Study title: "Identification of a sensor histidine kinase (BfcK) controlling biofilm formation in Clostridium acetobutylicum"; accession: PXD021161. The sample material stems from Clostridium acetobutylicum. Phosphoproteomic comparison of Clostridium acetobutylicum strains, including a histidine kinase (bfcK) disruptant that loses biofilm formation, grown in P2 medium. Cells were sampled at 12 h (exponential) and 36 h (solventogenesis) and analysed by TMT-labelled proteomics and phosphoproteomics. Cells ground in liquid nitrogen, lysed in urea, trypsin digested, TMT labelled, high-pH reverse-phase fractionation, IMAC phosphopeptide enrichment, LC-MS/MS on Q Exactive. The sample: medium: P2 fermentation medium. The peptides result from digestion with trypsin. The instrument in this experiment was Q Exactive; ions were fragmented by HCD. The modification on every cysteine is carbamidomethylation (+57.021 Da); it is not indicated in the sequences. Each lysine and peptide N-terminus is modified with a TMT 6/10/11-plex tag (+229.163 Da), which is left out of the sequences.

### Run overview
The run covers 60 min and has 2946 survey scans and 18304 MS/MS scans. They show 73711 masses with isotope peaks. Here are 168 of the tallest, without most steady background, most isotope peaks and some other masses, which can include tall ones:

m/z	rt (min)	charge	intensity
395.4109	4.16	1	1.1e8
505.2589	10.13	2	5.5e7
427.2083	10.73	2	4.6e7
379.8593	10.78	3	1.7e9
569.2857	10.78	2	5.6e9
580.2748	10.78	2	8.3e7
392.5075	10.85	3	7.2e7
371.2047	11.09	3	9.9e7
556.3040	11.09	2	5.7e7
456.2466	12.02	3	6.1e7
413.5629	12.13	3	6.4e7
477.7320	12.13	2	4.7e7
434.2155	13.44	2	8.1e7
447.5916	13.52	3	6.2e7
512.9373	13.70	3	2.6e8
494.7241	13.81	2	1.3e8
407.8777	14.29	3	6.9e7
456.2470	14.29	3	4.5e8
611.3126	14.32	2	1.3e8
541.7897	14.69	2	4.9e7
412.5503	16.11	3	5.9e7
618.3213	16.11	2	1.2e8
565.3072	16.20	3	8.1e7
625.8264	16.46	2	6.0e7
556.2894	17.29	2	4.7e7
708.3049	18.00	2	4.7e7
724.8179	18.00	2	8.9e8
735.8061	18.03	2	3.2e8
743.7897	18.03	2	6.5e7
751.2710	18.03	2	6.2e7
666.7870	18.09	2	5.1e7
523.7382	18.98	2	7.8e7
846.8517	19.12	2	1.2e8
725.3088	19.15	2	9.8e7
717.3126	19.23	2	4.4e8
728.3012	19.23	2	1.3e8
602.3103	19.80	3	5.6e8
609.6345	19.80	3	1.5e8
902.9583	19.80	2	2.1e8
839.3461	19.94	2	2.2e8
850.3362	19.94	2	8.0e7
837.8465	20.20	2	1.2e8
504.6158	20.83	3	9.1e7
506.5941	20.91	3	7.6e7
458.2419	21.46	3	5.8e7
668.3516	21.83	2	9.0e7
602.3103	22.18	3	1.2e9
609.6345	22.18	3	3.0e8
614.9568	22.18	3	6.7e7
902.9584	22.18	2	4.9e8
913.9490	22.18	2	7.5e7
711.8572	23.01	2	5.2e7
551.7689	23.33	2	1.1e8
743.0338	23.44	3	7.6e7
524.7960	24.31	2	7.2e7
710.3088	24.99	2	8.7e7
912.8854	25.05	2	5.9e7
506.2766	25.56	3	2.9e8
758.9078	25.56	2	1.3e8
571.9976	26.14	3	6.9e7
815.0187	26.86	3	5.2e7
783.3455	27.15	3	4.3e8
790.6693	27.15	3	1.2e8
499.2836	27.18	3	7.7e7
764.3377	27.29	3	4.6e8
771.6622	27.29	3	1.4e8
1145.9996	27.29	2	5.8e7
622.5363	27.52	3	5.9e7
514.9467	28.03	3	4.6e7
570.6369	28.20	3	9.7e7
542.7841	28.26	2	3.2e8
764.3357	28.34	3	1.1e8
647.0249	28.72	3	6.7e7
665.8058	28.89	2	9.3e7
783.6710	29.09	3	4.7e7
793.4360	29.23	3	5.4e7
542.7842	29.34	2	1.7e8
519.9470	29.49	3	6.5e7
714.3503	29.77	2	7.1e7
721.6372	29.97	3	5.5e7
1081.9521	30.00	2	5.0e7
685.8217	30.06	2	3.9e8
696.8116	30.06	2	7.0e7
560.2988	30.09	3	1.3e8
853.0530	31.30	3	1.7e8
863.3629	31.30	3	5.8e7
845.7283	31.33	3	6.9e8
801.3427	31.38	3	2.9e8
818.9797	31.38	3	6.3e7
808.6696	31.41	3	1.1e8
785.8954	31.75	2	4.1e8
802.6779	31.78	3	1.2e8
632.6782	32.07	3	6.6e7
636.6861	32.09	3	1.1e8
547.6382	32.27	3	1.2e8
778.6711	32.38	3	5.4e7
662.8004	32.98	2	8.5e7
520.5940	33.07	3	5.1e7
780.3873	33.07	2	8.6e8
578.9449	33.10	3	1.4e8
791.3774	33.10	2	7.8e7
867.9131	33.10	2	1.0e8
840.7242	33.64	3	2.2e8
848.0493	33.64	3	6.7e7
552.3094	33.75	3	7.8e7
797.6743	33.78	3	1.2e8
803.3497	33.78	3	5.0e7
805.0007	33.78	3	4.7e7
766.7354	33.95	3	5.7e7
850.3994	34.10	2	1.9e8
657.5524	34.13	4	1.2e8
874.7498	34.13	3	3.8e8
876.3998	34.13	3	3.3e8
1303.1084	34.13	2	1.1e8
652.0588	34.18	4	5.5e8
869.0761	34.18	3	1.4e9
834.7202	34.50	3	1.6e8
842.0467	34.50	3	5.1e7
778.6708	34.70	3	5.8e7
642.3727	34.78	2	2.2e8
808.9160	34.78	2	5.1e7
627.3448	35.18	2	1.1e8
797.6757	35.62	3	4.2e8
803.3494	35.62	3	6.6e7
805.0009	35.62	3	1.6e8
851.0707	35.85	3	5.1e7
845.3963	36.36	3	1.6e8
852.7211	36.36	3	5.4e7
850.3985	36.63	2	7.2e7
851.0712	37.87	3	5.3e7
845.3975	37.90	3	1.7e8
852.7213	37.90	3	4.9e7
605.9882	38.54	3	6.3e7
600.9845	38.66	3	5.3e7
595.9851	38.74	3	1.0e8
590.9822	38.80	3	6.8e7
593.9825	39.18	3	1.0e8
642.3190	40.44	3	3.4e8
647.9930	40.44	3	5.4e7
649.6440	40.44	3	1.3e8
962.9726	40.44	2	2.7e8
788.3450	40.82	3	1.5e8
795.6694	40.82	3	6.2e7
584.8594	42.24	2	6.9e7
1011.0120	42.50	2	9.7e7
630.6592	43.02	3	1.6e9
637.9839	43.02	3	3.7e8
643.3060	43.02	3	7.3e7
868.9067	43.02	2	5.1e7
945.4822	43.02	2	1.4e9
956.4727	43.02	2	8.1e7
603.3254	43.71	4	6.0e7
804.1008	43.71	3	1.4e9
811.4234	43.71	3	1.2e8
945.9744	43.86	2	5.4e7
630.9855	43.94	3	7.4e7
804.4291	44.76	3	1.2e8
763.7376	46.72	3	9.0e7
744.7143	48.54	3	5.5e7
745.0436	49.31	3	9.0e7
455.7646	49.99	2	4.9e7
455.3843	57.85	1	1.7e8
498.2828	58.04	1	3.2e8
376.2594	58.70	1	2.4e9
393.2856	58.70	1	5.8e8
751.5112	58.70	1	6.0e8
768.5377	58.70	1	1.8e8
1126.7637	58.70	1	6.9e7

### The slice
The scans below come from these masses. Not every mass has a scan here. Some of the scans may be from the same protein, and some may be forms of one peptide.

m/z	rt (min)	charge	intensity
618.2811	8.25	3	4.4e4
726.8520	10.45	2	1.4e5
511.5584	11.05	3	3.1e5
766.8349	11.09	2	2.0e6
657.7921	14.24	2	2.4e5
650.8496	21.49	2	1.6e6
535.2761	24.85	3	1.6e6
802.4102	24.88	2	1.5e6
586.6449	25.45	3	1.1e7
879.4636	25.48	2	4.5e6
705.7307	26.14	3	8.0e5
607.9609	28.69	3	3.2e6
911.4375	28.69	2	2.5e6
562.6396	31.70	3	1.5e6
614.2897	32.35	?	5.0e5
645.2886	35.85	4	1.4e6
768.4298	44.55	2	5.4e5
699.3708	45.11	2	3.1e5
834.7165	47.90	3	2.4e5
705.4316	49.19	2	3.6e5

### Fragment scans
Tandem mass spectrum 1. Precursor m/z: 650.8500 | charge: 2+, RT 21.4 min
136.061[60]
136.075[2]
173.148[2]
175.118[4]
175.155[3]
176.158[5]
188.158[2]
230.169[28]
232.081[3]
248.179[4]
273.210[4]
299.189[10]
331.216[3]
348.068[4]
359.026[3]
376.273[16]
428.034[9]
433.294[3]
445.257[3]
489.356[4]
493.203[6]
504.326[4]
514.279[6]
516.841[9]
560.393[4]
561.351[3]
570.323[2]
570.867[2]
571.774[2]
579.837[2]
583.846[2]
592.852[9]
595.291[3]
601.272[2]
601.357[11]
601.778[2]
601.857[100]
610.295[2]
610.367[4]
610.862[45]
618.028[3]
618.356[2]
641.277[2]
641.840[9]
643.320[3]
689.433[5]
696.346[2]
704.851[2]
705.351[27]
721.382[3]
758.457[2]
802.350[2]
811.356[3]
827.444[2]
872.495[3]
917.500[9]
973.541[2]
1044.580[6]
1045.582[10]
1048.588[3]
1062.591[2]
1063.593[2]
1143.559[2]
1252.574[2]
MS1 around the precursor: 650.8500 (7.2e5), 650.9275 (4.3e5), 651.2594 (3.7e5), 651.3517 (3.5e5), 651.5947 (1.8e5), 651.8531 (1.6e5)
Leading candidate: TNS[Phospho]EALK [near certain]
From: Glutamate--tRNA ligase (gltX, Q97KC9)
Peak assignments:
  601.857 precursor-H3PO4 2+
  230.169 cleaved tag
  376.273 y1
  641.840 precursor-H2O 2+
  514.279 b3-H3PO4
  689.433 y4
  560.393 y3
  489.356 y2
  643.320 b4-H3PO4
  872.495 y6-H3PO4
  331.216 b1
  445.257 b2
  758.457 y5-H3PO4
  827.444 b6-H3PO4

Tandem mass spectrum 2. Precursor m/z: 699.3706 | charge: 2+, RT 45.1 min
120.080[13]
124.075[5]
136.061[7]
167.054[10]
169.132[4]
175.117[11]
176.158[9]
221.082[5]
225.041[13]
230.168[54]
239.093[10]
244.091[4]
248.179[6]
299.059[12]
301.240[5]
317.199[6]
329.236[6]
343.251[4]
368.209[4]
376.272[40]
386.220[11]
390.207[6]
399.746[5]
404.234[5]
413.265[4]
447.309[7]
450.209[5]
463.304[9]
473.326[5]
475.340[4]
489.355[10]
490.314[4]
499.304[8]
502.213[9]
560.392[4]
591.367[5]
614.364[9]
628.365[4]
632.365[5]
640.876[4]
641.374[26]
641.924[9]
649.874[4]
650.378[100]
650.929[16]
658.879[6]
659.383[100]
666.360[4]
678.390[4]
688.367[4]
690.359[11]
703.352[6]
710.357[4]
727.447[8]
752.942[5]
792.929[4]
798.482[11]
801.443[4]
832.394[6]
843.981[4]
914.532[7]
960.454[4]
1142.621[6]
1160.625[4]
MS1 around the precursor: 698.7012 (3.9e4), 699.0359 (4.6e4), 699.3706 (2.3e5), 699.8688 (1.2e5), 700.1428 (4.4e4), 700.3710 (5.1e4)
Leading candidate: SS[Phospho]LINAITNR [likely]
From: Probable GTP-binding protein EngB (engB, Q97FU0), if the peptide is right
Peak assignments:
  650.378 precursor-H3PO4 2+
  230.168 cleaved tag
  386.220 b2-H3PO4
  175.117 y1
  690.359 precursor-H2O 2+
  499.304 b3-H3PO4
  914.532 y8
  317.199 b1
  390.207 y3
  688.367 y6
  801.443 y7
  710.357 b4

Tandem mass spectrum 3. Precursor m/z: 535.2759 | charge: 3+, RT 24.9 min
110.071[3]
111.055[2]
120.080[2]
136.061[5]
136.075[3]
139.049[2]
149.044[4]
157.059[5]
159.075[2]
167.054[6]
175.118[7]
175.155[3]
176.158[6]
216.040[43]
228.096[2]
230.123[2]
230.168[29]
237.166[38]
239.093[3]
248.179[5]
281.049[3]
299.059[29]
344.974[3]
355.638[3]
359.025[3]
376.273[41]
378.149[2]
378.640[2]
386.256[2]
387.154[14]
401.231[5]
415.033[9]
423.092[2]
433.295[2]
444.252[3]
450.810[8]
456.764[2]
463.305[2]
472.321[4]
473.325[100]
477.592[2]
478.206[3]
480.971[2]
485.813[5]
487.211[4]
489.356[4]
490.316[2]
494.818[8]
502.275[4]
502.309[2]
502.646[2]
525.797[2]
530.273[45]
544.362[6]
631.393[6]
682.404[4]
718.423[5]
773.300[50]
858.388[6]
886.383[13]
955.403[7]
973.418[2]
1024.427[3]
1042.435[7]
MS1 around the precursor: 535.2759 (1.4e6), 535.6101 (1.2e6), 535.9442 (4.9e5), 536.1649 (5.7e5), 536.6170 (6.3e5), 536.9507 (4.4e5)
Leading candidate: GNEY[Phospho]LSSAPK [near certain]
From: Glutamate--tRNA ligase (gltX, Q97KC9)
Peak assignments:
  473.325 y2
  773.300 b4
  530.273 b3
  216.040 imm(Y(ph))
  376.273 y1
  237.166 y2 2+
  230.168 cleaved tag
  886.383 b5
  1042.435 b7-H2O
  955.403 b6-H2O
  544.362 y3
  858.388 a5
  631.393 y4
  401.231 b2
  718.423 y5
  502.275 a3
  136.075 imm(Y)
  973.418 b6
  159.075 internal SA

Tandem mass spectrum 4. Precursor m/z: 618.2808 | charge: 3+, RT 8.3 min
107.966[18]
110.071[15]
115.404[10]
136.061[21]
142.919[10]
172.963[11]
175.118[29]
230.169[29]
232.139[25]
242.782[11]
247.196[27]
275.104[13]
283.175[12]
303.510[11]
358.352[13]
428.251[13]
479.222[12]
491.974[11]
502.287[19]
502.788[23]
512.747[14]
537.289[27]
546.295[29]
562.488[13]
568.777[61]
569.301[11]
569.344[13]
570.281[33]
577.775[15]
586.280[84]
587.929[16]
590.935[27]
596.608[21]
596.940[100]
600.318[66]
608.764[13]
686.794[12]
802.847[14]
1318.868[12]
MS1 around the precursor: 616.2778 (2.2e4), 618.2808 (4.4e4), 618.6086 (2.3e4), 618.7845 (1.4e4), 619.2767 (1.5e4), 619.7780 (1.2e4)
Leading candidate: not identified

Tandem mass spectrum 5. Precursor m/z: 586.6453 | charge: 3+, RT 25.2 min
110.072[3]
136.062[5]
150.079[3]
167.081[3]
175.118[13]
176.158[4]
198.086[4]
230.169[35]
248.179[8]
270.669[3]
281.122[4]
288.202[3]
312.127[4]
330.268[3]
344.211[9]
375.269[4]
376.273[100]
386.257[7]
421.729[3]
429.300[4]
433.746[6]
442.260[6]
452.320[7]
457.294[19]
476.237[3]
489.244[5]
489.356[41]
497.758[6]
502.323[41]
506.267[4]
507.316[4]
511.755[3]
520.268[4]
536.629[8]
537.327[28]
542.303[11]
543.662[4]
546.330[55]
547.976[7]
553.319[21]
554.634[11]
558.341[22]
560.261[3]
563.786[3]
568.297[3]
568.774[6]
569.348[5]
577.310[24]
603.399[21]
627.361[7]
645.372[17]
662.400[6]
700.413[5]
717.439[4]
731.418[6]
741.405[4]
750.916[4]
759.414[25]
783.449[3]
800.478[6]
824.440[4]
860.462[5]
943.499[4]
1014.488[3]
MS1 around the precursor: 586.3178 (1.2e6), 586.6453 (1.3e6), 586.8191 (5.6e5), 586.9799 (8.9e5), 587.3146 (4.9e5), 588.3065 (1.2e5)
Leading candidate: NITSNTT[Phospho]NNIK [very likely]
From: Predicted membrane protein, containing FHA domain (CA_C0406, Q97LZ4)
Peak assignments:
  376.273 y1
  489.356 y2
  230.169 cleaved tag
  759.414 b5
  558.341 b3
  603.399 y3
  457.294 b2
  645.372 b4
  344.211 b1
  627.361 b4-H2O
  800.478 y5-H3PO4
  731.418 a5
  700.413 y4-NH3
  860.462 b6
  717.439 y4
  943.499 b7-H3PO4
  741.405 b5-H2O
  429.300 a2

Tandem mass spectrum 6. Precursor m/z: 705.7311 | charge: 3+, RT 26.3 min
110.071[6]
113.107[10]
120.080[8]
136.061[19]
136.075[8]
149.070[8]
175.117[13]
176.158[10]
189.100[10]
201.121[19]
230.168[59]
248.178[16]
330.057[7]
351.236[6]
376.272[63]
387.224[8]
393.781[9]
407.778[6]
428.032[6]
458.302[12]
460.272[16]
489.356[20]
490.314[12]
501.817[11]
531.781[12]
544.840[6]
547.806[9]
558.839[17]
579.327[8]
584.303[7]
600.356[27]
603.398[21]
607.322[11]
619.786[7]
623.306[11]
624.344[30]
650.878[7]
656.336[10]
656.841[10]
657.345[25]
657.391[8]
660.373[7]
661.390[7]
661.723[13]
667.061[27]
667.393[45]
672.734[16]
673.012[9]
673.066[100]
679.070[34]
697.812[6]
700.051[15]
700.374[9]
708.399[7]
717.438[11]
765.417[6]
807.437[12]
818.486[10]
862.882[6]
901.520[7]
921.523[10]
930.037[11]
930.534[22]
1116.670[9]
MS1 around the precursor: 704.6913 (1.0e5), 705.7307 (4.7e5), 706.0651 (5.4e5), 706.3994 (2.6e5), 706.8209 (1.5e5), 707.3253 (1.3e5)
Relative to scan 5, the neutral mass is about 357.26 Da heavier. The peaks in common include that scan's y1, y2, y3 and y4. Shifted by that mass: scan 5's b5 to 1116.670 (b6 here).
Leading candidate: KNITSNT[Phospho]TNNIK [near certain]
From: Predicted membrane protein, containing FHA domain (CA_C0406, Q97LZ4)
Peak assignments:
  673.066 precursor-H3PO4 3+
  376.272 y1
  230.168 cleaved tag
  600.356 b7-H3PO4 2+
  603.398 y3
  489.356 y2
  558.839 b6 2+
  700.051 precursor-NH3 3+
  458.302 b4 2+
  501.817 b5 2+
  717.438 y4
  818.486 y5
  1116.670 b6
  650.878 b8-H3PO4 2+
  901.520 y6-H3PO4
  407.778 b3 2+
  351.236 b2 2+

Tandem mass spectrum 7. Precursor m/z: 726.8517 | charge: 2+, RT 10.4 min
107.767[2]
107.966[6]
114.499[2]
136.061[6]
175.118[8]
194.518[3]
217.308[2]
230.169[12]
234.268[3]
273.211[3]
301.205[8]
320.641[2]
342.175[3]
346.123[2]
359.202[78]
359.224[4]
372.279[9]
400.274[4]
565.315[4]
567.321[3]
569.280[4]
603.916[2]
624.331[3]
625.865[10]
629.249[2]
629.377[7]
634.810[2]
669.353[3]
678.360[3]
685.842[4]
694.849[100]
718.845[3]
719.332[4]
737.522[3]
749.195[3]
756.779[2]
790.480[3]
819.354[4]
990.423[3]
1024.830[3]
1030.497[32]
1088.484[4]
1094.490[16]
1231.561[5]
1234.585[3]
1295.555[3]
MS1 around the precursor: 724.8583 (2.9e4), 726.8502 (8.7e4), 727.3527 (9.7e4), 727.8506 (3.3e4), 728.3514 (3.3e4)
Leading candidate: AVGSM[Oxidation]GGSSDPSR [toss-up]
From: Large ribosomal subunit protein uL3 (rplC, Q97EH8), if the peptide is right
Peak assignments:
  694.849 precursor-CH4SO 2+
  359.202 y3
  1030.497 b10-CH4SO
  1094.490 b10
  230.169 cleaved tag
  372.279 a2
  175.118 y1
  301.205 b1
  400.274 b2
  1088.484 y12-CH4SO
  342.175 y3-NH3
  273.211 a1

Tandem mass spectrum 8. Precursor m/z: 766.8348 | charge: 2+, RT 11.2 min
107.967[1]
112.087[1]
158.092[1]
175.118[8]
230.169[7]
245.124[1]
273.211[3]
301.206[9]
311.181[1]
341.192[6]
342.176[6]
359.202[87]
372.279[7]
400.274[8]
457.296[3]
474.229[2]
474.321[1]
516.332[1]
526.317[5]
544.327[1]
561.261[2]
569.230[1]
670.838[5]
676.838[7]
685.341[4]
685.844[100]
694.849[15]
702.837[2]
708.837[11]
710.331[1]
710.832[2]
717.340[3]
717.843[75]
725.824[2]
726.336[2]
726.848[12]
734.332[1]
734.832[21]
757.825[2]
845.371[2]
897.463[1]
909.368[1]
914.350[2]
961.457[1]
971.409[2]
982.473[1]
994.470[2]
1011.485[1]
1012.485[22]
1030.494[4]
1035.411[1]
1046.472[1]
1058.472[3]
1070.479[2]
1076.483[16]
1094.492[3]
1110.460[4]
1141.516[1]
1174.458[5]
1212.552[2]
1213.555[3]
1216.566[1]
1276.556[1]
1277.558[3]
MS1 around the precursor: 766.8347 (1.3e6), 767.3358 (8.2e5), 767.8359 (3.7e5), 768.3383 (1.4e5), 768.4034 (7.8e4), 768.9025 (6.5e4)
Leading candidate: AVGS[Phospho]M[Oxidation]GGSSDPSR [likely]; alternatively AVGSM[Oxidation]GGS[Phospho]SDPSR [long shot]
From: Large ribosomal subunit protein uL3 (rplC, Q97EH8)
Peak assignments (best match):
  359.202 y3
  717.843 precursor-H3PO4 2+
  734.832 precursor-CH4SO 2+
  1076.483 b10-H3PO4
  301.206 b1
  175.118 y1
  400.274 b2
  372.279 a2
  230.169 cleaved tag
  342.176 y3-NH3
  341.192 y3-H2O
  526.317 b4-H3PO4
  1174.458 b10
  1110.460 b10-CH4SO
  273.211 a1
  457.296 b3
  845.371 y9-CH4SO
  757.825 precursor-H2O 2+
  561.261 y5
  474.229 y4
  1035.411 y11-H3PO4
  961.457 b9-H3PO4
  909.368 y9
  158.092 y1-NH3
  112.087 imm(R-NH3)
  245.124 y2-NH3

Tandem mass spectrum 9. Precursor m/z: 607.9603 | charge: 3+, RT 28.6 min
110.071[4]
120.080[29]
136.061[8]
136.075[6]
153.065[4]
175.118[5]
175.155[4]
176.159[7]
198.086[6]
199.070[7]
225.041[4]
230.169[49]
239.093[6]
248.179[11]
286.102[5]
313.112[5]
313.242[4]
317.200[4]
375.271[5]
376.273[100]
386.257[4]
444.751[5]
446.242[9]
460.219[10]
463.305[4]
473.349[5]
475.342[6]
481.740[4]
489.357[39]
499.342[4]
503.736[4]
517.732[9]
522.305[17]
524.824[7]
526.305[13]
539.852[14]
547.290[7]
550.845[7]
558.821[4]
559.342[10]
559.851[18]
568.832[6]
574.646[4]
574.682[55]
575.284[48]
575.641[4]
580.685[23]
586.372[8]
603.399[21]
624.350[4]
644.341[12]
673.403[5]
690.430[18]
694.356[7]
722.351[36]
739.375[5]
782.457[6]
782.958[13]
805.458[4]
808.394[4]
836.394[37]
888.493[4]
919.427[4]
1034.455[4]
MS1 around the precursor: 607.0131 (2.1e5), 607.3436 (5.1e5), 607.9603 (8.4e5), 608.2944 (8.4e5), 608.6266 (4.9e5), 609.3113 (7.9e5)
Leading candidate: SEEFNT[Phospho]DSNLK [near certain]
From: Predicted membrane protein, containing FHA domain (CA_C0036, Q97N03)
Peak assignments:
  376.273 y1
  230.169 cleaved tag
  575.284 b3
  489.357 y2
  836.394 b5
  722.351 b4
  120.080 imm(F)
  603.399 y3
  690.430 y4
  446.242 b2
  586.372 y3-NH3
  694.356 a4
  547.290 a3
  673.403 y4-NH3
  444.751 y6-H3PO4 2+
  805.458 y5
  888.493 y6-H3PO4
  317.200 b1
  1034.455 b7-H3PO4
  808.394 a5
  919.427 b6-H3PO4

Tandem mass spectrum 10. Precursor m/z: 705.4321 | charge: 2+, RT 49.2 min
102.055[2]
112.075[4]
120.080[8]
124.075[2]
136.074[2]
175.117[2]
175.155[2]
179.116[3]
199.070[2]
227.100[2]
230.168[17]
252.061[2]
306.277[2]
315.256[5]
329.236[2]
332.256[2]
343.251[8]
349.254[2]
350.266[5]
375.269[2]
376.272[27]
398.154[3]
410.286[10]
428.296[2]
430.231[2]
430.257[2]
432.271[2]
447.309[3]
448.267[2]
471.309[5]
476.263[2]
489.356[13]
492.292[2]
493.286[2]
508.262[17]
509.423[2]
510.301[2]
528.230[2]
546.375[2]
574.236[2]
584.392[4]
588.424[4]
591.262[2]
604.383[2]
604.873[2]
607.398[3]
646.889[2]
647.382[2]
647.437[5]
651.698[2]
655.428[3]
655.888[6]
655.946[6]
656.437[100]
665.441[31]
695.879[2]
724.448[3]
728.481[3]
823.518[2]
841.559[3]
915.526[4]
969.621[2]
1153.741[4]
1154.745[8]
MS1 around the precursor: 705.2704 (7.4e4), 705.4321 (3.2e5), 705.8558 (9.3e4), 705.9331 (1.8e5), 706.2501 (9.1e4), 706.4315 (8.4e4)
Leading candidate: IQLAS[Phospho]VLK [very likely]
From: PilT ATPase involved in pili biogenesis (pilT, Q97IF2)
Peak assignments:
  656.437 precursor-H3PO4 2+
  376.272 y1
  230.168 cleaved tag
  489.356 y2
  343.251 b1
  315.256 a1
  471.309 b2
  588.424 y3
  584.392 b3
  728.481 y5-H3PO4
  724.448 b5-H3PO4
  655.428 b4
  841.559 y6-H3PO4
  823.518 b6-H3PO4
  969.621 y7-H3PO4

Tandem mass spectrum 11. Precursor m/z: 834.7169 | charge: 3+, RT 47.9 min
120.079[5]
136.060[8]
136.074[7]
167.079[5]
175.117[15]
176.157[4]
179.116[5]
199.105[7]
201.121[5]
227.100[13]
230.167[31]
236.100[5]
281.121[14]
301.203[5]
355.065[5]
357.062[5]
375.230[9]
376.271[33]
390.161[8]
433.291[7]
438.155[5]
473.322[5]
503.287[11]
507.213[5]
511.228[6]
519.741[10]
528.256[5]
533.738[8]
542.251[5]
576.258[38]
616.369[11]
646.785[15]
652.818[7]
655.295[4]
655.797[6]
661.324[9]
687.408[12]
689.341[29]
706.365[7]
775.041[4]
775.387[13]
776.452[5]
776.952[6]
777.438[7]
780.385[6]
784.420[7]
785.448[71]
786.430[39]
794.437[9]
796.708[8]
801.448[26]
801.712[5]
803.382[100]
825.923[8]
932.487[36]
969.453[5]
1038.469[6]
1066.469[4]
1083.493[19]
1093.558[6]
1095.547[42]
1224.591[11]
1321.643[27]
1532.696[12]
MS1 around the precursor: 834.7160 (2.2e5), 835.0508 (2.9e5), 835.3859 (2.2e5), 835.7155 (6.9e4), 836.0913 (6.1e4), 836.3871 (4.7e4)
Leading candidate: ACDLNPS[Phospho]NPEYMNALQSLR [near certain]
From: Molecular chaperone, DnaJ family (Contain C-term. Zn finger domain) (CA_C0648, Q97LB4)
Peak assignments:
  803.382 b5
  1095.547 y9
  576.258 b3
  932.487 y8
  230.167 cleaved tag
  689.341 b4
  1321.643 y11
  801.448 y7
  1083.493 b8-H3PO4
  175.117 y1
  227.100 internal PE
  775.387 a5
  687.408 y6
  1224.591 y10
  503.287 y4
  616.369 y5
  661.324 y11 2+
  375.230 y3
  390.161 internal PEY
  784.420 y7-NH3
  199.105 internal PE-CO
  136.074 imm(Y)
  179.116 y3-H2O 2+
  201.121 internal SL
  969.453 b7-H3PO4
  301.203 b1

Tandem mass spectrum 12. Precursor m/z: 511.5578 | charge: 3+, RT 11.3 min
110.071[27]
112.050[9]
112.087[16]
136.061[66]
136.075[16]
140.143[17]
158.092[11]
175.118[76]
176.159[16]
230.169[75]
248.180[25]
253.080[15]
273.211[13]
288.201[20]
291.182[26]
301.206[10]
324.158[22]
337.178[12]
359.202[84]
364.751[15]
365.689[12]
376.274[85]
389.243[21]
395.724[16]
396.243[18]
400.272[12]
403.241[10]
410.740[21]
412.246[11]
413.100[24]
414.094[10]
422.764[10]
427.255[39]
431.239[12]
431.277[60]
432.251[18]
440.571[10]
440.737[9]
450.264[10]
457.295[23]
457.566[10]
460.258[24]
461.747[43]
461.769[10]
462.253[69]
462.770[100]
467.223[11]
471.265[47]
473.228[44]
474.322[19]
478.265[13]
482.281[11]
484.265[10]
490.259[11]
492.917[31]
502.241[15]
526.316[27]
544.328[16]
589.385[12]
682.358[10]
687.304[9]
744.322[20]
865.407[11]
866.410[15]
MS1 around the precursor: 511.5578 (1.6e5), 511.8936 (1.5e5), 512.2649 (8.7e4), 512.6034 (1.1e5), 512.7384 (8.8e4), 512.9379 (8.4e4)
Leading candidate: AVGSM[Oxidation]GGSS[Phospho]DPSR [toss-up]; alternatively AVGSM[Oxidation]GGS[Phospho]SDPSR [toss-up]
From: Large ribosomal subunit protein uL3 (rplC, Q97EH8)
Peak assignments (best match):
  359.202 y3
  175.118 y1
  230.169 cleaved tag
  526.316 b4-H2O
  457.295 b3
  744.322 y8-H3PO4
  544.328 b4
  112.087 imm(R-NH3)
  273.211 a1
  400.272 b2
  158.092 y1-NH3
  301.206 b1
  687.304 y7-H3PO4

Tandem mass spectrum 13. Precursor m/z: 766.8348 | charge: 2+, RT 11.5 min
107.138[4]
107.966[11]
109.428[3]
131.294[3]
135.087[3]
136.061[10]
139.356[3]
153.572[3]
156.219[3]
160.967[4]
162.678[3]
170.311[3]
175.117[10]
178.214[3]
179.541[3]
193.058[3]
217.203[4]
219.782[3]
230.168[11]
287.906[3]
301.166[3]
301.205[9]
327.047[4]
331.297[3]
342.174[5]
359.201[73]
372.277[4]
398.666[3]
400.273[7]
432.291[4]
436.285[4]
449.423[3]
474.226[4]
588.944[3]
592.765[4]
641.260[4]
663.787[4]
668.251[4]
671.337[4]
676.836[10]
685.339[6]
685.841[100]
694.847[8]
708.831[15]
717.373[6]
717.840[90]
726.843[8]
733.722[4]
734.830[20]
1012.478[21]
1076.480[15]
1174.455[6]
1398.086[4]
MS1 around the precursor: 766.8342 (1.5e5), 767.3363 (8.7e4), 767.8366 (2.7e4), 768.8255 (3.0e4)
Leading candidate: AVGS[Phospho]M[Oxidation]GGSSDPSR [toss-up]; alternatively AVGSM[Oxidation]GGSS[Phospho]DPSR [long shot]; alternatively AVGSM[Oxidation]GGS[Phospho]SDPSR [long shot]
From: Large ribosomal subunit protein uL3 (rplC, Q97EH8)
Peak assignments (best match):
  717.840 precursor-H3PO4 2+
  359.201 y3
  734.830 precursor-CH4SO 2+
  1076.480 b10-H3PO4
  230.168 cleaved tag
  175.117 y1
  301.205 b1
  400.273 b2
  1174.455 b10
  342.174 y3-NH3
  372.277 a2
  474.226 y4

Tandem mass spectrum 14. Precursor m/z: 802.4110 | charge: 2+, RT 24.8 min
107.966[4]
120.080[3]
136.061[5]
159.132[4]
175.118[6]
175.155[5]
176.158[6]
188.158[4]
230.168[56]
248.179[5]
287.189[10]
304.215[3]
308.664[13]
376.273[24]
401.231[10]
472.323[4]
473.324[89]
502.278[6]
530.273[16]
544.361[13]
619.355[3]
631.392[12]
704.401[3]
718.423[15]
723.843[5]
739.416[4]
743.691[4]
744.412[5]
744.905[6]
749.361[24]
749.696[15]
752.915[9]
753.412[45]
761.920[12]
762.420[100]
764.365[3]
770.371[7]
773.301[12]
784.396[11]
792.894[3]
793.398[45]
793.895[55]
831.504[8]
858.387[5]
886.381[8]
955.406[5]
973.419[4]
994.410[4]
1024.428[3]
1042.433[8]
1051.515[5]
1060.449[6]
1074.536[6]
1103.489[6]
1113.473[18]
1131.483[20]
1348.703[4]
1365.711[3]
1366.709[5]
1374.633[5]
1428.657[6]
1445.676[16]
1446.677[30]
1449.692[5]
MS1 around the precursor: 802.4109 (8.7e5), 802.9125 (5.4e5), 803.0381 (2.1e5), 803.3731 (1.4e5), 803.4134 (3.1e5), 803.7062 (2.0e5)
Same neutral mass as scan 3, in a different charge state and at about the same time. Recurring here: that scan's b4, b5, b6, y1, y2, y3, y4 and y5.
Leading candidate: GNEY[Phospho]LSSAPK [near certain]
From: Glutamate--tRNA ligase (gltX, Q97KC9)
Peak assignments:
  473.324 y2
  230.168 cleaved tag
  793.895 precursor-NH3 2+
  753.412 precursor-H3PO4 2+
  793.398 precursor-H2O 2+
  376.273 y1
  1131.483 b8
  1113.473 b8-H2O
  530.273 b3
  718.423 y5
  544.361 y3
  773.301 b4
  631.392 y4
  287.189 b1
  401.231 b2
  1042.433 b7-H2O
  886.381 b5
  831.504 y6
  1103.489 a8
  502.278 a3
  1074.536 y7
  1060.449 b7
  955.406 b6-H2O
  858.387 a5
  973.419 b6

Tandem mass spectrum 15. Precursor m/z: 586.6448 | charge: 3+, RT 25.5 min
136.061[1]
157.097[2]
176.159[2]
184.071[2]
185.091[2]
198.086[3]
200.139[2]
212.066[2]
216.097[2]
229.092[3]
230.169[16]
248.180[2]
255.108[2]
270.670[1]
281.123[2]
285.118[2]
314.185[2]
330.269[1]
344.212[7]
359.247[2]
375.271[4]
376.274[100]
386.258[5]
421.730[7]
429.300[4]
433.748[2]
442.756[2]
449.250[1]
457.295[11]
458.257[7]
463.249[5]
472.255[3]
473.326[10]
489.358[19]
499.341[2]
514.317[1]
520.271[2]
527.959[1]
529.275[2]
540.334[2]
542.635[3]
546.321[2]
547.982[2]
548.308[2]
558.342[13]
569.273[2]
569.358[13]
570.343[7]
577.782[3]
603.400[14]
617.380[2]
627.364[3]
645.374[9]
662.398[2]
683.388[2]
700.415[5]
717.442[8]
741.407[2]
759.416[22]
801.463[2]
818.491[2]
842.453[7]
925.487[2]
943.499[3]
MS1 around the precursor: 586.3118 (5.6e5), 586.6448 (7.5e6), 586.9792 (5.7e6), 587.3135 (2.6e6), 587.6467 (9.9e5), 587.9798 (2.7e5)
Same precursor as scan 5 and at about the same time. A modification may sit on another residue here, which would move the fragments between the two sites. Recurring here: scan 5's b2, b3, b4, b5, y1, y2, y3 and y4.
Leading candidate: NITSNT[Phospho]TNNIK [very likely]; alternatively NITS[Phospho]NTTNNIK [long shot]
From: Predicted membrane protein, containing FHA domain (CA_C0406, Q97LZ4)
Peak assignments (best match):
  376.274 y1
  759.416 b5
  489.358 y2
  230.169 cleaved tag
  603.400 y3
  558.342 b3
  457.295 b2
  645.374 b4
  717.442 y4
  344.212 b1
  842.453 b6-H3PO4
  700.415 y4-NH3
  429.300 a2
  943.499 b7-H3PO4
  627.364 b4-H2O
  229.092 internal NN
  198.086 internal TN-H2O
  818.491 y5
  540.334 b3-H2O
  359.247 y1-NH3
  801.463 y5-NH3
  741.407 b5-H2O
  216.097 internal TN
  617.380 a4

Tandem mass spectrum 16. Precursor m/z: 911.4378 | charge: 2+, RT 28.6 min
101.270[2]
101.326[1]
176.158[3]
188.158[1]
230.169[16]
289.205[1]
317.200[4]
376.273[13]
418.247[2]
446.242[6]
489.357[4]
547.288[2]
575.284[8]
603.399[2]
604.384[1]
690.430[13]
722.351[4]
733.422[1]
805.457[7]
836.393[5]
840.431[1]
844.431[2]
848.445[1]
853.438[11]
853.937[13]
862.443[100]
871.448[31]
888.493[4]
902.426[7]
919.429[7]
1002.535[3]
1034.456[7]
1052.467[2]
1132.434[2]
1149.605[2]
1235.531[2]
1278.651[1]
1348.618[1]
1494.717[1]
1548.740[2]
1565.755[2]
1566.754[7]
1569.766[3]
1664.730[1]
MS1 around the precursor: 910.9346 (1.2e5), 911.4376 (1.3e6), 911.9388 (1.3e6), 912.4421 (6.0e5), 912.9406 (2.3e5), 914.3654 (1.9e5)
The same neutral mass as scan 9, at another charge and at about the same time. The peaks in common include that scan's b3, b4, b5, y1, y2, y3, y4 and y5.
Leading candidate: SEEFNT[Phospho]DSNLK [near certain]
From: Predicted membrane protein, containing FHA domain (CA_C0036, Q97N03)
Peak assignments:
  862.443 precursor-H3PO4 2+
  230.169 cleaved tag
  376.273 y1
  690.430 y4
  575.284 b3
  805.457 y5
  902.426 precursor-H2O 2+
  1034.456 b7-H3PO4
  919.429 b6-H3PO4
  446.242 b2
  836.393 b5
  722.351 b4
  489.357 y2
  888.493 y6-H3PO4
  317.200 b1
  1002.535 y7-H3PO4
  1149.605 y8-H3PO4
  1132.434 b7
  603.399 y3
  547.288 a3
  418.247 a2
  1235.531 b9-H3PO4
  1348.618 b10-H3PO4
  1278.651 y9-H3PO4
  289.205 a1

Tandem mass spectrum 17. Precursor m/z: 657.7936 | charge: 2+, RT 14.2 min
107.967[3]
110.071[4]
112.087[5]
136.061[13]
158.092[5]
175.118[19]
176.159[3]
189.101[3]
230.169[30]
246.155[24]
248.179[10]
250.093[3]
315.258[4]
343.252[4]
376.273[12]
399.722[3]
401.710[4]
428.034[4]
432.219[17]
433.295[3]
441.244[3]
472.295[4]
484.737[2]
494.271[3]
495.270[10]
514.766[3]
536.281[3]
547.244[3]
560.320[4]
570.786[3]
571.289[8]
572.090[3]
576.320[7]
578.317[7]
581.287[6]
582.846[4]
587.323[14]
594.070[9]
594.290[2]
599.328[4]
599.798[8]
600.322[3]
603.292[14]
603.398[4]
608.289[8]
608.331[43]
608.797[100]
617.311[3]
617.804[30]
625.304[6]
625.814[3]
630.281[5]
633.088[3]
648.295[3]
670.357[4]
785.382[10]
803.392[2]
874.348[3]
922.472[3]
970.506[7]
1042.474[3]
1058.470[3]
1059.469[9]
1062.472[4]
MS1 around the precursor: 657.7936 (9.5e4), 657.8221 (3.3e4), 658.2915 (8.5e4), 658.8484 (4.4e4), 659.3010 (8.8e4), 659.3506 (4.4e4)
Leading candidate: IEDT[Phospho]DQER [very likely]
From: Glutamate--tRNA ligase (gltX, Q97KC9)
Peak assignments:
  608.797 precursor-H3PO4 2+
  230.169 cleaved tag
  175.118 y1
  432.219 y3
  587.323 b3
  785.382 b5-H3PO4
  158.092 y1-NH3
  112.087 imm(R-NH3)
  630.281 y5-H3PO4
  343.252 b1
  315.258 a1
  670.357 b4-H3PO4
  472.295 b2
  874.348 y7-H3PO4
  547.244 y4

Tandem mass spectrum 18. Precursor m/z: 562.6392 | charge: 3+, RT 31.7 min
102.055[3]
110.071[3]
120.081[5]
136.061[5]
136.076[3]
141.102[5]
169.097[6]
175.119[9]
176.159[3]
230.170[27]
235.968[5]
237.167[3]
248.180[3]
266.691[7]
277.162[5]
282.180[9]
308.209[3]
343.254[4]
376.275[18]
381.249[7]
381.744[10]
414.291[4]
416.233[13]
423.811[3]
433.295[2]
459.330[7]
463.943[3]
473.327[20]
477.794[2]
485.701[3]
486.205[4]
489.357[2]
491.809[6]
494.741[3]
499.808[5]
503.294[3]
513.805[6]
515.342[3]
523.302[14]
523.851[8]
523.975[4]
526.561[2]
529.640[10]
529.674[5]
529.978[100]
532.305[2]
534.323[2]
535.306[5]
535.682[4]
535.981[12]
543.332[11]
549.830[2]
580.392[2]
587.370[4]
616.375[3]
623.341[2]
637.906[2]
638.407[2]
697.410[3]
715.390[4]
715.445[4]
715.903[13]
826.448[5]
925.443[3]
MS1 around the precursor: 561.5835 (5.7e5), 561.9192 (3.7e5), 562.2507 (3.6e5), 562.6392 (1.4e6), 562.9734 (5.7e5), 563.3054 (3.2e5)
Leading candidate: LAEPGEFT[Phospho]KR [near certain]
From: tRNA modification GTPase MnmE (mnmE, Q97CW2)
Peak assignments:
  529.978 precursor-H3PO4 3+
  230.170 cleaved tag
  523.302 y7-H3PO4 2+
  543.332 b3
  381.744 y4-H3PO4 2+
  175.119 y1
  266.691 y2 2+
  826.448 b6
  120.081 imm(F)
  414.291 b2
  343.254 b1
  102.055 imm(E)
  697.410 b5
  308.209 y3-H3PO4 2+
  515.342 a3
  623.341 y9-H3PO4 2+

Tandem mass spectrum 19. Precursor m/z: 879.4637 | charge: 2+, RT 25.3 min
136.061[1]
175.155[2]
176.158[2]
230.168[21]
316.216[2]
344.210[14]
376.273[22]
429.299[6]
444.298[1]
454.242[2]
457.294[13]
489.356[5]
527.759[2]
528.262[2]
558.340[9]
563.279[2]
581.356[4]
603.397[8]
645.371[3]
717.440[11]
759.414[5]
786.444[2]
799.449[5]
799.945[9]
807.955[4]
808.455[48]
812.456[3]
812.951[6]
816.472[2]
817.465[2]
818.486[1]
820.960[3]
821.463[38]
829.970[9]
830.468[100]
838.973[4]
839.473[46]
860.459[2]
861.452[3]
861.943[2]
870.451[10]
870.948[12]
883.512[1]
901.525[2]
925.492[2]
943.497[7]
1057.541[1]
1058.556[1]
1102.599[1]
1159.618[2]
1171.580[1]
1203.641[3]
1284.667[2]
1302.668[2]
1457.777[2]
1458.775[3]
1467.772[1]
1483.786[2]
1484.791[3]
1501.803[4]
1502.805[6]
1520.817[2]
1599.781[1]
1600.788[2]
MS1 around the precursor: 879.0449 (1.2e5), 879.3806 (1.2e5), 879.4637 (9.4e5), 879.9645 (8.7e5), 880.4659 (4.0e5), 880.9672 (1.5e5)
Same neutral mass as scan 15, in a different charge state and at about the same time. A modification may sit on another residue here, which would move the fragments between the two sites. The peaks in common include scan 15's b2, b3, b4, b5, y1, y2, y3 and y4.
Leading candidate: NITSNTT[Phospho]NNIK [toss-up]; alternatively NITSNT[Phospho]TNNIK [toss-up]
From: Predicted membrane protein, containing FHA domain (CA_C0406, Q97LZ4)
Peak assignments (best match):
  830.468 precursor-H3PO4 2+
  376.273 y1
  230.168 cleaved tag
  344.210 b1
  457.294 b2
  870.948 precursor-NH3 2+
  717.440 y4
  870.451 precursor-H2O 2+
  558.340 b3
  603.397 y3
  943.497 b7-H3PO4
  429.299 a2
  489.356 y2
  759.414 b5
  645.371 b4
  1203.641 y9-H3PO4
  860.459 b6
  1284.667 b10-H3PO4
  901.525 y6-H3PO4
  316.216 a1
  1102.599 y8-H3PO4
  1171.580 b9-H3PO4
  1057.541 b8-H3PO4

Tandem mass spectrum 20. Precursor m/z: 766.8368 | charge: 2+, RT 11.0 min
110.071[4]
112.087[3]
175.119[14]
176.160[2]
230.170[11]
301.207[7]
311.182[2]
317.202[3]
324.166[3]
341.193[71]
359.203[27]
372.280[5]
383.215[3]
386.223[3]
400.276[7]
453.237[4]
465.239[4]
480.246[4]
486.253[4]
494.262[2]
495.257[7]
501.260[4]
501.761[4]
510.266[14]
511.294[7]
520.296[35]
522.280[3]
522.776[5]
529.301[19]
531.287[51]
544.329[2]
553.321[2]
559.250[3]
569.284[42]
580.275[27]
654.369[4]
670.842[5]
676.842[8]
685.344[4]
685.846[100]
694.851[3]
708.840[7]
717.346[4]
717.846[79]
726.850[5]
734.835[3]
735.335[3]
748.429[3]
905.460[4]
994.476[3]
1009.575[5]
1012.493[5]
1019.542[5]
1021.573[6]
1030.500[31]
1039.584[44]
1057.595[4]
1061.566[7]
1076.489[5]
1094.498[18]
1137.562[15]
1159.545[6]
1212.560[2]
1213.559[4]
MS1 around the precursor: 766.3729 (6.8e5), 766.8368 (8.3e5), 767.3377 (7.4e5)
Leading candidate: AVGSM[Oxidation]GGSSDPS[Phospho]R [likely]; alternatively AVGSM[Oxidation]GGSS[Phospho]DPSR [long shot]; alternatively AVGSM[Oxidation]GGS[Phospho]SDPSR [long shot]
From: Large ribosomal subunit protein uL3 (rplC, Q97EH8)
Peak assignments (best match):
  717.846 precursor-H3PO4 2+
  341.193 y3-H3PO4
  1030.500 b10-CH4SO
  1094.498 b10
  175.119 y1
  230.170 cleaved tag
  400.276 b2
  301.207 b1
  372.280 a2
  1076.489 b10-H2O
  735.335 precursor-CH4SO 2+ isotope
  734.835 precursor-CH4SO 2+
  112.087 imm(R-NH3)
  544.329 b4

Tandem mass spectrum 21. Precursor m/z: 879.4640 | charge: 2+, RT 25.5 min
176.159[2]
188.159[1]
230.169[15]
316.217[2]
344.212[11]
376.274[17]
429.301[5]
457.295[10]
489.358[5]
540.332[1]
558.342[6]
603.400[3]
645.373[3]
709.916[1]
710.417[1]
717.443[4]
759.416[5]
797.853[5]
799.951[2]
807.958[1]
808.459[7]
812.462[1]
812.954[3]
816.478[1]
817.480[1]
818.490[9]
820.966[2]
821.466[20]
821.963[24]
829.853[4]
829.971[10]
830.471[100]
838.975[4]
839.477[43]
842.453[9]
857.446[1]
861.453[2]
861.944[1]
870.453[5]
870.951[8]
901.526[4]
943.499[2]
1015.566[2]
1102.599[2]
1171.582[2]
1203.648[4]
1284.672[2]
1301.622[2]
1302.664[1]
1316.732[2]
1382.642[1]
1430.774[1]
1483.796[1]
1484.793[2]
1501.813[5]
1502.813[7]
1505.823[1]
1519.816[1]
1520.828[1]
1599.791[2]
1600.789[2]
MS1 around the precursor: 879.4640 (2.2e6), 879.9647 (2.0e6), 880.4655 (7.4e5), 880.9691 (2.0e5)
Same neutral mass as scan 5, at another charge and at about the same time. A modification may sit on another residue here, which would move the fragments between the two sites. Shared peaks include that scan's b2, b3, b4, b5, y1, y2, y3 and y4.
Leading candidate: NITSNT[Phospho]TNNIK [near certain]
From: Predicted membrane protein, containing FHA domain (CA_C0406, Q97LZ4)
Peak assignments:
  830.471 precursor-H3PO4 2+
  376.274 y1
  230.169 cleaved tag
  344.212 b1
  457.295 b2
  842.453 b6-H3PO4
  818.490 y5
  870.951 precursor-NH3 2+
  558.342 b3
  870.453 precursor-H2O 2+
  489.358 y2
  759.416 b5
  429.301 a2
  901.526 y6-H3PO4
  717.443 y4
  1203.648 y9-H3PO4
  603.400 y3
  645.373 b4
  1102.599 y8-H3PO4
  1015.566 y7-H3PO4
  1171.582 b9-H3PO4
  316.217 a1
  943.499 b7-H3PO4
  1284.672 b10-H3PO4
  1301.622 y9
  1316.732 y10-H3PO4
  540.332 b3-H2O
  1382.642 b10

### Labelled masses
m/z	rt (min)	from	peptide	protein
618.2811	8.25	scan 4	unknown	-
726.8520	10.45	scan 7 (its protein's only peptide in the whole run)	AVGSM[Oxidation]GGSSDPSR (only a guess)	rplC, if the peptide is right (rests on one peptide)
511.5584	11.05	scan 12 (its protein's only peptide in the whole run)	AVGSM[Oxidation]GGSS[Phospho]DPSR (site uncertain)	rplC (rests on one peptide)
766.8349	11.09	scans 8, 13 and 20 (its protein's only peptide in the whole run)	AVGS[Phospho]M[Oxidation]GGSSDPSR (site uncertain)	rplC (rests on one peptide)
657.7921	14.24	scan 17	IEDT[Phospho]DQER	gltX
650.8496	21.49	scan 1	TNS[Phospho]EALK	gltX
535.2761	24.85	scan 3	GNEY[Phospho]LSSAPK	gltX
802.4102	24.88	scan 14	GNEY[Phospho]LSSAPK	gltX
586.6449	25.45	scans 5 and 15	NITSNTT[Phospho]NNIK	Predicted membrane protein, containing FHA domain (Q97LZ4)
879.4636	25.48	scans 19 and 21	NITSNT[Phospho]TNNIK	Predicted membrane protein, containing FHA domain (Q97LZ4)
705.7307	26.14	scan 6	KNITSNT[Phospho]TNNIK	Predicted membrane protein, containing FHA domain (Q97LZ4)
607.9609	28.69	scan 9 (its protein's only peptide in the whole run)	SEEFNT[Phospho]DSNLK	Predicted membrane protein, containing FHA domain (Q97N03) (rests on one peptide)
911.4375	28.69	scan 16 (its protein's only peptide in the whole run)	SEEFNT[Phospho]DSNLK	Predicted membrane protein, containing FHA domain (Q97N03) (rests on one peptide)
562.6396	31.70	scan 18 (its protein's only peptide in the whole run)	LAEPGEFT[Phospho]KR	mnmE (rests on one peptide)
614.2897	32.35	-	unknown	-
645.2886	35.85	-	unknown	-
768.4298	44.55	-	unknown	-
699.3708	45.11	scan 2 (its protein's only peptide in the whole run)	SS[Phospho]LINAITNR (uncertain)	engB, if the peptide is right (rests on one peptide)
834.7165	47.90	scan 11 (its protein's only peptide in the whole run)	ACDLNPS[Phospho]NPEYMNALQSLR	Molecular chaperone, DnaJ family (Contain C-term. Zn finger domain) (Q97LB4) (rests on one peptide)
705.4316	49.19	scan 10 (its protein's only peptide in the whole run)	IQLAS[Phospho]VLK	pilT (rests on one peptide)

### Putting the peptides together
- Scans 1, 3, 14 and 17: 3 peptides of Glutamate--tRNA ligase (gltX, Q97KC9). These scans cover residues 44-51, 121-127 and 216-225 of its 485 residues.
- Scans 5, 6, 15, 19 and 21: 2 peptides of Predicted membrane protein, containing FHA domain (CA_C0406, Q97LZ4). These scans cover residues 387-398 of its 516 residues.